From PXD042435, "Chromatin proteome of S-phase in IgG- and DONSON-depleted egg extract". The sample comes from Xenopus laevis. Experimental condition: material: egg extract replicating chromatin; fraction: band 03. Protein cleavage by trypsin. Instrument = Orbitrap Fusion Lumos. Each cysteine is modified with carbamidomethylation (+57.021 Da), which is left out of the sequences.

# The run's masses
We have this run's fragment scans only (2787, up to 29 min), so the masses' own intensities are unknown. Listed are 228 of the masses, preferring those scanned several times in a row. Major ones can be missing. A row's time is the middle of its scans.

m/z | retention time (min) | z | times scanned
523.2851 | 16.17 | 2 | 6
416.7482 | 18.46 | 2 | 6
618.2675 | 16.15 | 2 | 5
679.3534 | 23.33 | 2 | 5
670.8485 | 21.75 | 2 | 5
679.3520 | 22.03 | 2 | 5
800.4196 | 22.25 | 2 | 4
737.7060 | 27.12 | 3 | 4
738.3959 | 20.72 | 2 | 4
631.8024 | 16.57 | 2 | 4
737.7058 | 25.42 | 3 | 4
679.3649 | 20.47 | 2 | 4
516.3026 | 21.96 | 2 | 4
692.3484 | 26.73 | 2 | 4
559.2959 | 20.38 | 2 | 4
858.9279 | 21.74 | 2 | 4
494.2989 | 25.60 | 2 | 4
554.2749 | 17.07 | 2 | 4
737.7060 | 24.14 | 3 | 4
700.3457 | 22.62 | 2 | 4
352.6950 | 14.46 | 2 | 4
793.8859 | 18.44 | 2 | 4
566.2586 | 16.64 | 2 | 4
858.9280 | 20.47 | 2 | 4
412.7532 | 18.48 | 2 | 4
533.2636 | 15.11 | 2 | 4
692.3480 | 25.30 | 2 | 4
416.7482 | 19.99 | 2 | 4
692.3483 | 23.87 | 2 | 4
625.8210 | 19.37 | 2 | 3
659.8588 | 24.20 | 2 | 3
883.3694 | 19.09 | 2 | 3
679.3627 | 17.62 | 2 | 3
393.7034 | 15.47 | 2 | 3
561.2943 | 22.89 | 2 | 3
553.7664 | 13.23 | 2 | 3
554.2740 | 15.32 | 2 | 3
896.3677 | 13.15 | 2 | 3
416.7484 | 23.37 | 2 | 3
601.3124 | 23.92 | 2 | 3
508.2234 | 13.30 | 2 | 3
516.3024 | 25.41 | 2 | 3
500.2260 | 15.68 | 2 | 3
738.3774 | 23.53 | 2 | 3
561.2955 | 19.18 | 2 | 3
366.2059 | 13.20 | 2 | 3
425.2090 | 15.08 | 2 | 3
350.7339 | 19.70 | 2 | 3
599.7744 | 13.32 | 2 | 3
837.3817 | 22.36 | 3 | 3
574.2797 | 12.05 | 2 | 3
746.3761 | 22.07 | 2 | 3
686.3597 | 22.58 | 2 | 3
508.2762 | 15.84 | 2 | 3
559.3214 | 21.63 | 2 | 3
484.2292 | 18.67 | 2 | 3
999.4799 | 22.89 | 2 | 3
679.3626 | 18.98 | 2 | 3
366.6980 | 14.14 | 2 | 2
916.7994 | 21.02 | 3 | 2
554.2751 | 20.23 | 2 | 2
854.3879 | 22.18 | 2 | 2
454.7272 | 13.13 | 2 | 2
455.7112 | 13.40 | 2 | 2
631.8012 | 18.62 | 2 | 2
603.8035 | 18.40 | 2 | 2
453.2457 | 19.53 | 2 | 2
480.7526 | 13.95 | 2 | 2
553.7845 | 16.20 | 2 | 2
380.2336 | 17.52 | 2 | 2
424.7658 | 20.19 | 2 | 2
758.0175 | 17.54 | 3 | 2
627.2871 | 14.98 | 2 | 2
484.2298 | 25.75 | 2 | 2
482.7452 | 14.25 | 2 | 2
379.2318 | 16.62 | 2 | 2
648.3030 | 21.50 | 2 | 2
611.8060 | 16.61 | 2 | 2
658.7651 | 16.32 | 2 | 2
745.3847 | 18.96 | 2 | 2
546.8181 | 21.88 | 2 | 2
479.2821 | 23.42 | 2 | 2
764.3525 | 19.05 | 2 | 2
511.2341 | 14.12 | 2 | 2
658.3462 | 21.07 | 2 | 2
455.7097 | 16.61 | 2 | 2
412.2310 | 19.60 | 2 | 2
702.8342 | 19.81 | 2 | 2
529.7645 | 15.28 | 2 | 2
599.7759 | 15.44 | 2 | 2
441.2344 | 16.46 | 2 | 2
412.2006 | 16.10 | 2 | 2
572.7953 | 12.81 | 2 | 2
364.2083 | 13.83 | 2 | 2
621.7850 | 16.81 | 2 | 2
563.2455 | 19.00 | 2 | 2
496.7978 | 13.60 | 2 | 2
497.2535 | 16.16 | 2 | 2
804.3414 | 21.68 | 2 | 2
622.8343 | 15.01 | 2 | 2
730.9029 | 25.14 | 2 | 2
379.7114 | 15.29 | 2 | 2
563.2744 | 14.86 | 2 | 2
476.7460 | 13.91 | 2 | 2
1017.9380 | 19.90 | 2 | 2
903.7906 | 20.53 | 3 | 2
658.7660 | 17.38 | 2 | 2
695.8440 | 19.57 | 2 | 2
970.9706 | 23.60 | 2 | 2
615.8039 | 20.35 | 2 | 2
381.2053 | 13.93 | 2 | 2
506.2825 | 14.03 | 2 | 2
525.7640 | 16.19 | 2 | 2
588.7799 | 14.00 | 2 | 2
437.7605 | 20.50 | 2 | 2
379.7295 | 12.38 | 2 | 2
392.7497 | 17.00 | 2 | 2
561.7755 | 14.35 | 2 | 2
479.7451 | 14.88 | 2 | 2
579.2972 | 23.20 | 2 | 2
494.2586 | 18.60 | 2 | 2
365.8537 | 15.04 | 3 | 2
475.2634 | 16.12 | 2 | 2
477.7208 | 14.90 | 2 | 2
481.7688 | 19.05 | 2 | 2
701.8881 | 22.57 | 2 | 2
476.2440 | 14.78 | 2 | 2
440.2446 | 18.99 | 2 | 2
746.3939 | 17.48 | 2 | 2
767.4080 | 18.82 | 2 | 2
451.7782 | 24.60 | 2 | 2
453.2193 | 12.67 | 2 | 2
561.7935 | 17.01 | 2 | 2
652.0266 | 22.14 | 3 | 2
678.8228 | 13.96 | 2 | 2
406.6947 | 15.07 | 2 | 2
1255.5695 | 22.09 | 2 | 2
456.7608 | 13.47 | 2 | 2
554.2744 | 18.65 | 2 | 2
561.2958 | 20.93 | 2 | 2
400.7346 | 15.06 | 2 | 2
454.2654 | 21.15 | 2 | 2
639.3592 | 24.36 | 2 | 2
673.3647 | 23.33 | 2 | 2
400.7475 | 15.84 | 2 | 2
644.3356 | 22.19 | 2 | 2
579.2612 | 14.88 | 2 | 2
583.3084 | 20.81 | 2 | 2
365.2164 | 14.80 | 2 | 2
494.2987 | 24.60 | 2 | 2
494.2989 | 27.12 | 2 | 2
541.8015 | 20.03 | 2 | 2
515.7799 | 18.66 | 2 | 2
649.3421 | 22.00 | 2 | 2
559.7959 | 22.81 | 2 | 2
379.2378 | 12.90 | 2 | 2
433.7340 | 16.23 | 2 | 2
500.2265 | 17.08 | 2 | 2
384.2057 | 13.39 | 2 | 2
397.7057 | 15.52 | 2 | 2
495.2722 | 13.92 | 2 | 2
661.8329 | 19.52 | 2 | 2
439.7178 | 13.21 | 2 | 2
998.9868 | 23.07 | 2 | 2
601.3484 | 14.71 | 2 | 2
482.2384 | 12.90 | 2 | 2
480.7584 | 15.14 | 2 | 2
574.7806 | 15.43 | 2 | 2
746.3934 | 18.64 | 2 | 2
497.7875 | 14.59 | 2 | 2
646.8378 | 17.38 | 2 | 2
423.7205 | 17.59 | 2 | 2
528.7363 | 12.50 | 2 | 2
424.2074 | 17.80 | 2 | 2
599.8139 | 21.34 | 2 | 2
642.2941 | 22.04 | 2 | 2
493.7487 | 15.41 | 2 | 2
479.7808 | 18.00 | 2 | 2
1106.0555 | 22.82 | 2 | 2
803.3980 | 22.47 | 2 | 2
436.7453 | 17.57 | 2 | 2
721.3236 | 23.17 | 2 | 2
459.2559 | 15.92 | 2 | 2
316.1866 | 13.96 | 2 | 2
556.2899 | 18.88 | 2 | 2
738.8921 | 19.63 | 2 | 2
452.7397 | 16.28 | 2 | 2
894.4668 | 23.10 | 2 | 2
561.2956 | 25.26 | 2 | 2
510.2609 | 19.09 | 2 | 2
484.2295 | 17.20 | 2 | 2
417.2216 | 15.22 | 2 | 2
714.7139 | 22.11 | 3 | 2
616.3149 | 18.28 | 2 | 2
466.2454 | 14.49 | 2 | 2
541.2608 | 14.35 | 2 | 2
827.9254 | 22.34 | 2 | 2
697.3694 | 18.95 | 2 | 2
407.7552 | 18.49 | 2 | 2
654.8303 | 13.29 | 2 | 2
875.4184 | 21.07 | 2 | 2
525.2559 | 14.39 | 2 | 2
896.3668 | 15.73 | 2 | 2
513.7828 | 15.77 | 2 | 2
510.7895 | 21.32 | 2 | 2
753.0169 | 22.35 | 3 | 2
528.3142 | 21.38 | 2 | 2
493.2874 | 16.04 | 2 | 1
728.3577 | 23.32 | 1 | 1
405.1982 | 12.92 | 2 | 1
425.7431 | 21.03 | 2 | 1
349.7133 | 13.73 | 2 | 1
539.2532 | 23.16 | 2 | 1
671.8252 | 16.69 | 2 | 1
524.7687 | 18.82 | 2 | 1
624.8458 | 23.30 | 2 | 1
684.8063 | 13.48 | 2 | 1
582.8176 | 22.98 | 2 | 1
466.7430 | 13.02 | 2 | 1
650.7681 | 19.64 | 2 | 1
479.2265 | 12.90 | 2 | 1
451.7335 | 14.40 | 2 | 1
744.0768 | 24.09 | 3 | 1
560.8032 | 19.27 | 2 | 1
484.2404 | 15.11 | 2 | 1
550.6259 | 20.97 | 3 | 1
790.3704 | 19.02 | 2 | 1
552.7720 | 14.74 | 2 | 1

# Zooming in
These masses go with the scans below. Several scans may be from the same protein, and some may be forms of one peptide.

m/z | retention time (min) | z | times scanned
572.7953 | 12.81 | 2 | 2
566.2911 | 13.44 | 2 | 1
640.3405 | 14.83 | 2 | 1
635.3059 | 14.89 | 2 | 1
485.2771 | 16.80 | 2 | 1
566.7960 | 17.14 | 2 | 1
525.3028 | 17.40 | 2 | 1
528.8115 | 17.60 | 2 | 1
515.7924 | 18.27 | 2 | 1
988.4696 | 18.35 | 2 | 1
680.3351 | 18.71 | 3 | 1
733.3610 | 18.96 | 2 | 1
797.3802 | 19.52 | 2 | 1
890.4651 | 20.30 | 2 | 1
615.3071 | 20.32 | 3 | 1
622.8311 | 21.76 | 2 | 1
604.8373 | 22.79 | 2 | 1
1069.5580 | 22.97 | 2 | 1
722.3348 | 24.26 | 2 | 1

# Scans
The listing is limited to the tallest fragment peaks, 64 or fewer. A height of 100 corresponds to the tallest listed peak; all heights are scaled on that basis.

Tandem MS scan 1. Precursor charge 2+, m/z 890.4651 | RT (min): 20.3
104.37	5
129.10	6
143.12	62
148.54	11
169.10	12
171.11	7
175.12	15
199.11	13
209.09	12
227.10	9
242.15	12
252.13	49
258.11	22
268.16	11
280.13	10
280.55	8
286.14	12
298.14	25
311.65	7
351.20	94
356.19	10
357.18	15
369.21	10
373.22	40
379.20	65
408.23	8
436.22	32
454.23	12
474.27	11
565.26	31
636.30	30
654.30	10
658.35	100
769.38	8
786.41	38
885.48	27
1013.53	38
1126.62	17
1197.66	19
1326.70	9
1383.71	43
Ions assigned: y1 = 175.12; y3 = 373.22; y4 = 474.27; y6 = 658.35; y7 = 786.41; y8 = 885.48; y9 = 1013.53; y10 = 1126.62; y11 = 1197.66; y12 = 1326.70; y13 = 1383.71; b2 = 227.10; b3 = 298.14; b5 = 454.23; b7 = 654.30; y3-NH3 = 356.19; y7-NH3 = 769.38; b2-H2O = 209.09; b3-H2O = 280.13; b4-H2O = 379.20; b5-H2O = 436.22; b6-H2O = 565.26; b7-H2O = 636.30; a2 = 199.11; AV-CO internal = 143.12; PA internal = 169.10; AV internal = 171.11; LQ internal = 242.15; GEA internal = 258.11; PAV internal = 268.16; VGE internal = 286.14; AVGE internal = 357.18
Peptide call: EPAVGEALQVQPSTPTR
Chance of being right: 99%

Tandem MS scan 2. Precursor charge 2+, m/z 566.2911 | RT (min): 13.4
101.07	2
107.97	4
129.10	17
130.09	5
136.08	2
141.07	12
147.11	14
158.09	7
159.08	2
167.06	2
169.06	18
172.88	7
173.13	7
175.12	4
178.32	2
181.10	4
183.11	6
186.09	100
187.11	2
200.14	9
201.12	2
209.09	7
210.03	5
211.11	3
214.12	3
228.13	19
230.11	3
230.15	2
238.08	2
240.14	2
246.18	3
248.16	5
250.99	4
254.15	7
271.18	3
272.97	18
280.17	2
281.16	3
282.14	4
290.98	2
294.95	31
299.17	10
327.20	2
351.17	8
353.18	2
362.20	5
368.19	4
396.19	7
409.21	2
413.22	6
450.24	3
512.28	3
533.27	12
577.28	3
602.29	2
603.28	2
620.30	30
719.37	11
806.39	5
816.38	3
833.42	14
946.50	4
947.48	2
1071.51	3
Ions assigned: y1 = 147.11; y2 = 248.16; y3 = 362.20; y5 = 533.27; y6 = 620.30; y7 = 719.37; y8 = 833.42; y9 = 946.50; b2 = 186.09; b3 = 299.17; b4 = 413.22; b5 = 512.28; y1-H2O = 129.10; y1-NH3 = 130.09; y2-H2O = 230.15; y6-H2O = 602.29; y8-NH3 = 816.38; b2-NH3 = 169.06; b3-H2O = 281.16; b3-NH3 = 282.14; b4-NH3 = 396.19; a2 = 158.09; a3 = 271.18; VS internal = 187.11; NL-CO internal = 200.14; NV internal = 214.12; NL internal = 228.13; LNV internal = 327.20
Peptide call: ANLNVSGNNTK
Chance of being right: 99%

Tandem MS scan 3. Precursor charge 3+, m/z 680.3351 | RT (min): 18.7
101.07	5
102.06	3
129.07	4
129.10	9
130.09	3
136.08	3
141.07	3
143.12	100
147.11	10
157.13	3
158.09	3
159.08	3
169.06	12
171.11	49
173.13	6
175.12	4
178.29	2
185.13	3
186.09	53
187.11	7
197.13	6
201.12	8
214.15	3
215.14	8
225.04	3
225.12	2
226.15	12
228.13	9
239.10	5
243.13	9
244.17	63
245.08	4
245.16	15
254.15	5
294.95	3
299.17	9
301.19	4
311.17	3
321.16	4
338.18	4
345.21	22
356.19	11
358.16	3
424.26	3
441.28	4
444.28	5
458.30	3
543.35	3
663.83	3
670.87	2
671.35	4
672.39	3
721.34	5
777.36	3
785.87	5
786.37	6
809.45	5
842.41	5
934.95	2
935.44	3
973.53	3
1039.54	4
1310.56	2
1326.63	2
Ions assigned: y1 = 147.11; y2 = 244.17; y3 = 345.21; y4 = 444.28; y5 = 543.35; y6 = 672.39; y7 = 809.45; y9 = 1039.54; y12²⁺ = 663.83; y13²⁺ = 721.34; y14²⁺ = 785.87; y15²⁺ = 842.41; y17²⁺ = 934.95; b2 = 171.11; b3 = 228.13; b4 = 356.19; y1-H2O = 129.10; y1-NH3 = 130.09; y2-H2O = 226.15; b4-H2O = 338.18; a2 = 143.12; TG-H2O internal = 141.07; GQ-CO internal = 158.09; TG internal = 159.08; VT-CO internal = 173.13; GQ internal = 186.09; VT internal = 201.12; IE-CO internal = 215.14; IE-H2O internal = 225.12; IE internal = 243.13; ED internal = 245.08; IGQ internal = 299.17; IED internal = 358.16; Q immonium = 101.07; E immonium = 102.06; y14²⁺ M+1 = 786.37
Peptide call: GIGQIEDTGETEHEVVTPK
Chance of being right: 99%

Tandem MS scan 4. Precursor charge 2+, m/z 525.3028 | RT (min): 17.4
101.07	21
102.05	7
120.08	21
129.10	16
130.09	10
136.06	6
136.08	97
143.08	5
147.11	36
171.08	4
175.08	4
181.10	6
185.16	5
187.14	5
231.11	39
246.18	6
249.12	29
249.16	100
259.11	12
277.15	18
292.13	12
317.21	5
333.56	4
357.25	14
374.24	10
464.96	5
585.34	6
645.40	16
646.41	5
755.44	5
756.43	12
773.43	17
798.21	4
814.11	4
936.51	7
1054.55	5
Ions assigned: y1 = 147.11; y2 = 246.18; y3 = 317.21; y4 = 374.24; y7 = 645.40; y9 = 936.51; b2 = 277.15; y1-H2O = 129.10; y1-NH3 = 130.09; y8-H2O = 755.44; y8-NH3 = 756.43; a2 = 249.16; YQ internal = 292.13; Q immonium = 101.07; Y immonium = 136.08
Peptide call: IYQGTLGAVK
Chance of being right: 99%

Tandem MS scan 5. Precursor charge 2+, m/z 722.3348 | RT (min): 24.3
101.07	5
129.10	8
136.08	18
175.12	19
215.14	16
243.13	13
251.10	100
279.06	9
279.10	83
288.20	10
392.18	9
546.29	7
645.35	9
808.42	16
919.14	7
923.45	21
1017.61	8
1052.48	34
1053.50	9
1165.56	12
Ions assigned: y1 = 175.12; y2 = 288.20; y4 = 546.29; y5 = 645.35; y6 = 808.42; y7 = 923.45; y8 = 1052.48; y9 = 1165.56; b2 = 279.10; b3 = 392.18; a2 = 251.10; IE-CO internal = 215.14; IE internal = 243.13; Y immonium = 136.08
Peptide call: DYIEDYVEELR
Chance of being right: 99%

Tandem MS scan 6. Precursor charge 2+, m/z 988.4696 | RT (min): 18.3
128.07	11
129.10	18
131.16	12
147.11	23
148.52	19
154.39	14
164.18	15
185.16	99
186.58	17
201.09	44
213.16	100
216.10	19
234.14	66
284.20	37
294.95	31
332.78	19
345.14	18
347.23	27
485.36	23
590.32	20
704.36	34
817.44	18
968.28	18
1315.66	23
Ions assigned: y1 = 147.11; y2 = 234.14; y3 = 347.23; y5 = 590.32; y6 = 704.36; y7 = 817.44; b2 = 213.16; b3 = 284.20; y1-H2O = 129.10; a2 = 185.16; AE internal = 201.09; SQ internal = 216.10; ESQ internal = 345.14
Peptide call: LVAESQECQNLNDQLSK
Chance of being right: 99%

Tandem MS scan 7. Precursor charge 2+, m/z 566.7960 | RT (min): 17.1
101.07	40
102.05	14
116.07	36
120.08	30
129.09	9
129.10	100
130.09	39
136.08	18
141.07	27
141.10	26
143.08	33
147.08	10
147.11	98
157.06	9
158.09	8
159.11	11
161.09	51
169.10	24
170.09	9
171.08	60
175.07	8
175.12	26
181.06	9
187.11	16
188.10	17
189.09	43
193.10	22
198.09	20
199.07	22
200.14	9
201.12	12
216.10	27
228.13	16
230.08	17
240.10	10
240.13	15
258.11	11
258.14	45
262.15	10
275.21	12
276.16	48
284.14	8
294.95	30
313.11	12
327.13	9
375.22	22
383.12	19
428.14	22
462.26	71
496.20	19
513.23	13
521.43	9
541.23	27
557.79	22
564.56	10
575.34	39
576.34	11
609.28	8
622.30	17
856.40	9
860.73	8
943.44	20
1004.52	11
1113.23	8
Ions assigned: y1 = 147.11; y2 = 276.16; y3 = 375.22; y4 = 462.26; y5 = 575.34; y9 = 1004.52; b2 = 216.10; y1-H2O = 129.10; y1-NH3 = 130.09; y2-H2O = 258.14; b2-H2O = 198.09; b2-NH3 = 199.07; b3-H2O = 313.11; b4-NH3 = 428.14; b5-NH3 = 541.23; a1 = 101.07; a2 = 188.10; p-H2O²⁺ = 557.79; E immonium = 102.05
Peptide call: QSDNIISVEK
Chance of being right: 99%

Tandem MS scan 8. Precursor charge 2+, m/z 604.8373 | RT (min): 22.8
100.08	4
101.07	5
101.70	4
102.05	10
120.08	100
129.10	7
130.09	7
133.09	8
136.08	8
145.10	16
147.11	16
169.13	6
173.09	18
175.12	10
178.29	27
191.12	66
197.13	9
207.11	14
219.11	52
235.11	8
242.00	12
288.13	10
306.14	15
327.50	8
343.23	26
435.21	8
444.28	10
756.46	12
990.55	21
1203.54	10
Ions assigned: y1 = 147.11; y3 = 343.23; y4 = 444.28; y7 = 756.46; y9 = 990.55; b2 = 219.11; b3 = 306.14; y1-H2O = 129.10; y1-NH3 = 130.09; b3-H2O = 288.13; a2 = 191.12; PV-CO internal = 169.13; PV internal = 197.13; SF-CO internal = 207.11; SF internal = 235.11; Q immonium = 101.07; F immonium = 120.08
Peptide call: FASFAQITPVK
Chance of being right: 95%

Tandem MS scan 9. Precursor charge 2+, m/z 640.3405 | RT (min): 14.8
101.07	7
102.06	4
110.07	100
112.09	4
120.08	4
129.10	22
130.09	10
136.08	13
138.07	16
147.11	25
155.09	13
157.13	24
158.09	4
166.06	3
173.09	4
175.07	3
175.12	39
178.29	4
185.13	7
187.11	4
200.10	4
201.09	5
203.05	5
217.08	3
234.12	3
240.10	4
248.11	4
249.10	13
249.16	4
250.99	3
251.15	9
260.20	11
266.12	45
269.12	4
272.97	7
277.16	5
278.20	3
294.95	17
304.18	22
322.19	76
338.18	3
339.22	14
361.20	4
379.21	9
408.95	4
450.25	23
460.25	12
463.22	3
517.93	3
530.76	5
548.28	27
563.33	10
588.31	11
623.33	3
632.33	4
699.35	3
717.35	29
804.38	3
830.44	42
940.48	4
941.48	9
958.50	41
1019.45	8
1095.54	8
Ions assigned: y1 = 175.12; y4 = 460.25; y5 = 588.31; y6 = 717.35; y7 = 830.44; y8 = 958.50; y9²⁺ = 548.28; b2 = 185.13; b3 = 322.19; b4 = 450.25; b5 = 563.33; y1-NH3 = 158.09; y6-H2O = 699.35; y8-H2O = 940.48; y8-NH3 = 941.48; b3-H2O = 304.18; a2 = 157.13; LH internal = 251.15; HQ internal = 266.12; LHQ internal = 379.21; Q immonium = 101.07; E immonium = 102.06; H immonium = 110.07; R-NH3 immonium = 112.09
Peptide call: ALHQIEQGVER
Chance of being right: 99%

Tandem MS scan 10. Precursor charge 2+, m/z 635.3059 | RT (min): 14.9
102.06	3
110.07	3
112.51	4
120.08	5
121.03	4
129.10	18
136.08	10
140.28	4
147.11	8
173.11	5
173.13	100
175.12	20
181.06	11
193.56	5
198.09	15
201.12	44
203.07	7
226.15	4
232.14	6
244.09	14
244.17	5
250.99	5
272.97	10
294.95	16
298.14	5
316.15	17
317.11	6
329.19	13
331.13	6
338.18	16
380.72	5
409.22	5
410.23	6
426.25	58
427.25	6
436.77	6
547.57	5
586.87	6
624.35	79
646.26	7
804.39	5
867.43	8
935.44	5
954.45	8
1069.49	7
Ions assigned: y1 = 175.12; y2 = 232.14; y3 = 329.19; y4 = 426.25; y6 = 624.35; y8 = 867.43; y9 = 954.45; y10 = 1069.49; b2 = 201.12; b3 = 316.15; b6 = 646.26; y4-NH3 = 409.22; b3-H2O = 298.14; a2 = 173.13; DS internal = 203.07; NE internal = 244.09; DSN internal = 317.11; SNE internal = 331.13; E immonium = 102.06
Peptide call: SLDSNEPTPPGR
Chance of being right: 99%

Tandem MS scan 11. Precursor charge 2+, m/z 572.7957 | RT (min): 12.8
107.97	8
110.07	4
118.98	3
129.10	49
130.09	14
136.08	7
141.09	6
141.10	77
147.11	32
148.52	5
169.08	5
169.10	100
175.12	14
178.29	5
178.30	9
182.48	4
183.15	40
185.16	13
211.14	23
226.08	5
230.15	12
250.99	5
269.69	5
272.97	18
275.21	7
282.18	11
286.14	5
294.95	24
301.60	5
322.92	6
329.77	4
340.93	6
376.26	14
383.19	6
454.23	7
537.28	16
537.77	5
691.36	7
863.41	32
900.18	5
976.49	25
Ions assigned: y1 = 147.11; y2 = 275.21; y3 = 376.26; y6 = 691.36; y8 = 863.41; y9 = 976.49; y10²⁺ = 537.28; b2 = 169.10; b3 = 282.18; b5 = 454.23; y1-H2O = 129.10; y1-NH3 = 130.09; a2 = 141.10; PL-CO internal = 183.15; PL internal = 211.14; TK internal = 230.15; PLGD internal = 383.19
Peptide call: APLGDAEDTKK
Chance of being right: 99%

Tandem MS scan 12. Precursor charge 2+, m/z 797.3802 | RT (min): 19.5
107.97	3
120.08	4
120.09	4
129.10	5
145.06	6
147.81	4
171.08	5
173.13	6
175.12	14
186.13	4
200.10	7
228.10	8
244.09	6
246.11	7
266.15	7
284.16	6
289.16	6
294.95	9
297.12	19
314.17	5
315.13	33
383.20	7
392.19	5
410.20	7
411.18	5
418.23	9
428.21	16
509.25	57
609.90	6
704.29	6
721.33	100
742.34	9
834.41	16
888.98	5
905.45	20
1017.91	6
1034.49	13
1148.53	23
Ions assigned: y1 = 175.12; y2 = 289.16; y4 = 509.25; y6 = 721.33; y7 = 834.41; y8 = 905.45; y9 = 1034.49; y10 = 1148.53; b2 = 145.06; b3 = 246.11; b3-H2O = 228.10; b4-H2O = 315.13; b5-H2O = 428.21; b8-H2O = 742.34; NE internal = 244.09; EAI internal = 314.17
Peptide call: SGTSLNEAIPDGYNR
Chance of being right: 99%

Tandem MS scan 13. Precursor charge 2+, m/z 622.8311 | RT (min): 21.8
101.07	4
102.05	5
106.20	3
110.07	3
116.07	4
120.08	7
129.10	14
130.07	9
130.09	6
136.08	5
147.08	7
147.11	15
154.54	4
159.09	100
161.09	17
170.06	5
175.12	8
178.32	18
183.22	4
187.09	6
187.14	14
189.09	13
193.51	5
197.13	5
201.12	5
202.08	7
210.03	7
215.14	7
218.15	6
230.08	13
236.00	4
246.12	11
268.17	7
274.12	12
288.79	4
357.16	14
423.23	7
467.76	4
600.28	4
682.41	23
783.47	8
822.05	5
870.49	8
Ions assigned: y1 = 147.11; y6 = 682.41; y7 = 783.47; y8 = 870.49; b2 = 189.09; y1-H2O = 129.10; y1-NH3 = 130.09; b3-H2O = 357.16; a2 = 161.09; PV internal = 197.13; SW-CO internal = 246.12; SW internal = 274.12; PPVE internal = 423.23; E immonium = 102.05; W immonium = 159.09
Peptide call: TSWSTPPVEIK
Chance of being right: 85%

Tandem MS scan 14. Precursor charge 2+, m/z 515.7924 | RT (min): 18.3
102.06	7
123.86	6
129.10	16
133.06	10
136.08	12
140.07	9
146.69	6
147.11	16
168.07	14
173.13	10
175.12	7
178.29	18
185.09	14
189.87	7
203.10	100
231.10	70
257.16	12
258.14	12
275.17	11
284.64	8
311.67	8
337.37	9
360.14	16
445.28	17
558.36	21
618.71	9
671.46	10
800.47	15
Ions assigned: y1 = 147.11; y2 = 275.17; y4 = 445.28; y5 = 558.36; b2 = 231.10; b3 = 360.14; y1-H2O = 129.10; y2-H2O = 257.16; y2-NH3 = 258.14; a2 = 203.10; E immonium = 102.06
Peptide call: TEELLAVQK
Chance of being right: 99%

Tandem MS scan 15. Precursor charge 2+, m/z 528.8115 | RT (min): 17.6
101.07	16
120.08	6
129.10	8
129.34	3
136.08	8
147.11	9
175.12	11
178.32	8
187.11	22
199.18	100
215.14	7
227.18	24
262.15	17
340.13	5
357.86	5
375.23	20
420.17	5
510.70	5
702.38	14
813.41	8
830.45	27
Ions assigned: y1 = 175.12; y2 = 262.15; y3 = 375.23; y6 = 702.38; y7 = 830.45; b2 = 227.18; a2 = 199.18; Q immonium = 101.07
Peptide call: LIQNNVLSR
Chance of being right: 98%

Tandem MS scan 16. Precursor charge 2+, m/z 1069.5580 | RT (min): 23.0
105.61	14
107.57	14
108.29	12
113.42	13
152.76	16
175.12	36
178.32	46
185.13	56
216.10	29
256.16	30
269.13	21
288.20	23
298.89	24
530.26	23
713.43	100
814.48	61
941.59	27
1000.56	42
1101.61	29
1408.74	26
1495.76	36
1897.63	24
Ions assigned: y1 = 175.12; y2 = 288.20; y6 = 713.43; y7 = 814.48; y9 = 1000.56; y10 = 1101.61; y13 = 1408.74; y14 = 1495.76; b2 = 185.13; b3 = 256.16; TN internal = 216.10
Peptide call: ALATNTASSGYTSVTPQSILR
Chance of being right: 99%

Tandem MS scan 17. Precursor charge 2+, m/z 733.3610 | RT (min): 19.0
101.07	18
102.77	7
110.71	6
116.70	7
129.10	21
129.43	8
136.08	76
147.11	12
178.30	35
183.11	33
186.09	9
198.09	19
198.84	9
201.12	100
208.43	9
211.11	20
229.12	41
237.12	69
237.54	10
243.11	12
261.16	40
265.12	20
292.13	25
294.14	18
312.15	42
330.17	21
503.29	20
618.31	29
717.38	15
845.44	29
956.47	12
Ions assigned: y1 = 147.11; y2 = 261.16; y4 = 503.29; y5 = 618.31; y6 = 717.38; y8 = 845.44; b2 = 229.12; b3 = 330.17; y1-H2O = 129.10; y9-NH3 = 956.47; b2-H2O = 211.11; b3-H2O = 312.15; a2 = 201.12; QG internal = 186.09; TY-CO internal = 237.12; TY internal = 265.12; YQ internal = 292.13; Q immonium = 101.07; Y immonium = 136.08
Peptide call: EVTYQGAVDLENK
Chance of being right: 99%

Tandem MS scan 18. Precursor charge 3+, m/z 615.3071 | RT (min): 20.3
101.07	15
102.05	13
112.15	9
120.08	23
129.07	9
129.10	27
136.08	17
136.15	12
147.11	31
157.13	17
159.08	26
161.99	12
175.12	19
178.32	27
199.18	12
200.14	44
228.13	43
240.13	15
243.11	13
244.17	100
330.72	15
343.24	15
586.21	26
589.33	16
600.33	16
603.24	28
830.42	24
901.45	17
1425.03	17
Ions assigned: y1 = 147.11; y2 = 244.17; y3 = 343.24; y5 = 600.33; y7 = 830.42; y8 = 901.45; b2 = 159.08; b6 = 603.24; y1-H2O = 129.10; b6-NH3 = 586.21; IN-CO internal = 200.14; IN internal = 228.13; NQ internal = 243.11; Q immonium = 101.07; E immonium = 102.05
Peptide call: TGSDNQIINATEEQVPK
Chance of being right: 99%

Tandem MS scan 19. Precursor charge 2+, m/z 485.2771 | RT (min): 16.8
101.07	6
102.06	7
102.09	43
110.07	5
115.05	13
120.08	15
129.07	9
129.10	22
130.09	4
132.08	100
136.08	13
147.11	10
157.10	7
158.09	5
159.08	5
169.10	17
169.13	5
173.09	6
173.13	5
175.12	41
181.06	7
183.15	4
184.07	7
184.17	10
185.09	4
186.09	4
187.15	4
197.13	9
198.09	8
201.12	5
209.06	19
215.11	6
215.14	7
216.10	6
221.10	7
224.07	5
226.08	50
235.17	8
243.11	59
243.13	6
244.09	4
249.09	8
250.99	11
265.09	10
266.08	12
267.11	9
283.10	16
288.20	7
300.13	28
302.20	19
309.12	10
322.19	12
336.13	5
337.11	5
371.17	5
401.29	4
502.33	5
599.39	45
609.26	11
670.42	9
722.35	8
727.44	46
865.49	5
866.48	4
Ions assigned: y1 = 175.12; y2 = 288.20; y3 = 401.29; y4 = 502.33; y5 = 599.39; y6 = 670.42; y7 = 727.44; b2 = 243.11; b3 = 300.13; b4 = 371.17; y1-NH3 = 158.09; b2-NH3 = 226.08; b3-NH3 = 283.10; a2 = 215.11; Q immonium = 101.07
Peptide call: NQGAPTLIR
Chance of being right: 99%

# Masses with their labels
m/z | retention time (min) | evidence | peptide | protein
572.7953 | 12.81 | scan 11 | APLGDAEDTKK | baz1a.L
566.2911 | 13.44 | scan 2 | ANLNVSGNNTK | fancm.L
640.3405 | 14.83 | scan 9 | ALHQIEQGVER | baz1a.L
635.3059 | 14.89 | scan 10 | SLDSNEPTPPGR | baz1a.L
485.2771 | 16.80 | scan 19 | NQGAPTLIR | fancm.L
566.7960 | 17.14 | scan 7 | QSDNIISVEK | Protein ELYS (A0A974CRE8)
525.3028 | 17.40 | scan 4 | IYQGTLGAVK | baz1a.L
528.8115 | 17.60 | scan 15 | LIQNNVLSR | fancm.L
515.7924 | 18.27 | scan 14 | TEELLAVQK | Nucleoprotein TPR (A0A974D021)
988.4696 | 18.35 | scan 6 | LVAESQECQNLNDQLSK | Nucleoprotein TPR (A0A974D021)
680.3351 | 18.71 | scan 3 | GIGQIEDTGETEHEVVTPK | Protein ELYS (A0A974CRE8)
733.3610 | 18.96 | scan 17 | EVTYQGAVDLENK | Protein ELYS (A0A974CRE8)
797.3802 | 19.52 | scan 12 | SGTSLNEAIPDGYNR | Protein ELYS (A0A974CRE8)
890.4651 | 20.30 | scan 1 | EPAVGEALQVQPSTPTR | Protein ELYS (A0A974CRE8)
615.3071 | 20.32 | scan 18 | TGSDNQIINATEEQVPK | Protein ELYS (A0A974CRE8)
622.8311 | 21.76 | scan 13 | TSWSTPPVEIK | Protein ELYS (A0A974CRE8)
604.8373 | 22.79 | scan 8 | FASFAQITPVK | Protein ELYS (A0A974CRE8)
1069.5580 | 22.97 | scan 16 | ALATNTASSGYTSVTPQSILR | Protein ELYS (A0A974CRE8)
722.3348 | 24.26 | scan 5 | DYIEDYVEELR | baz1a.L

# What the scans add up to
- Scans 1, 3, 7, 8, 12, 13, 16, 17 and 18: 9 peptides of Protein ELYS (XELAEV_18029035mg, A0A974CRE8). These scans cover residues 503-517, 641-653, 1176-1196, 1268-1278, 1678-1687, 1796-1812, 1854-1872, 1914-1930 and 2143-2153 of its 2201 residues.
- Scans 2, 15 and 19: 3 peptides of ATP-dependent RNA helicase FANCM (fancm.L, D5MDW0). These scans cover residues 417-425, 909-919 and 1838-1846 of its 2166 residues.
- Scans 4, 5, 9, 10 and 11: 5 peptides of Bromodomain adjacent to zinc finger domain protein 1A (baz1a.L, A0A1L8FAQ0). These scans cover residues 627-637, 972-981, 1063-1073, 1078-1088 and 1391-1402 of its 1567 residues.
- Scans 6 and 14: 2 peptides of Nucleoprotein TPR (XELAEV_18025631mg, A0A974D021). These scans cover residues 68-84 and 205-213 of its 2321 residues.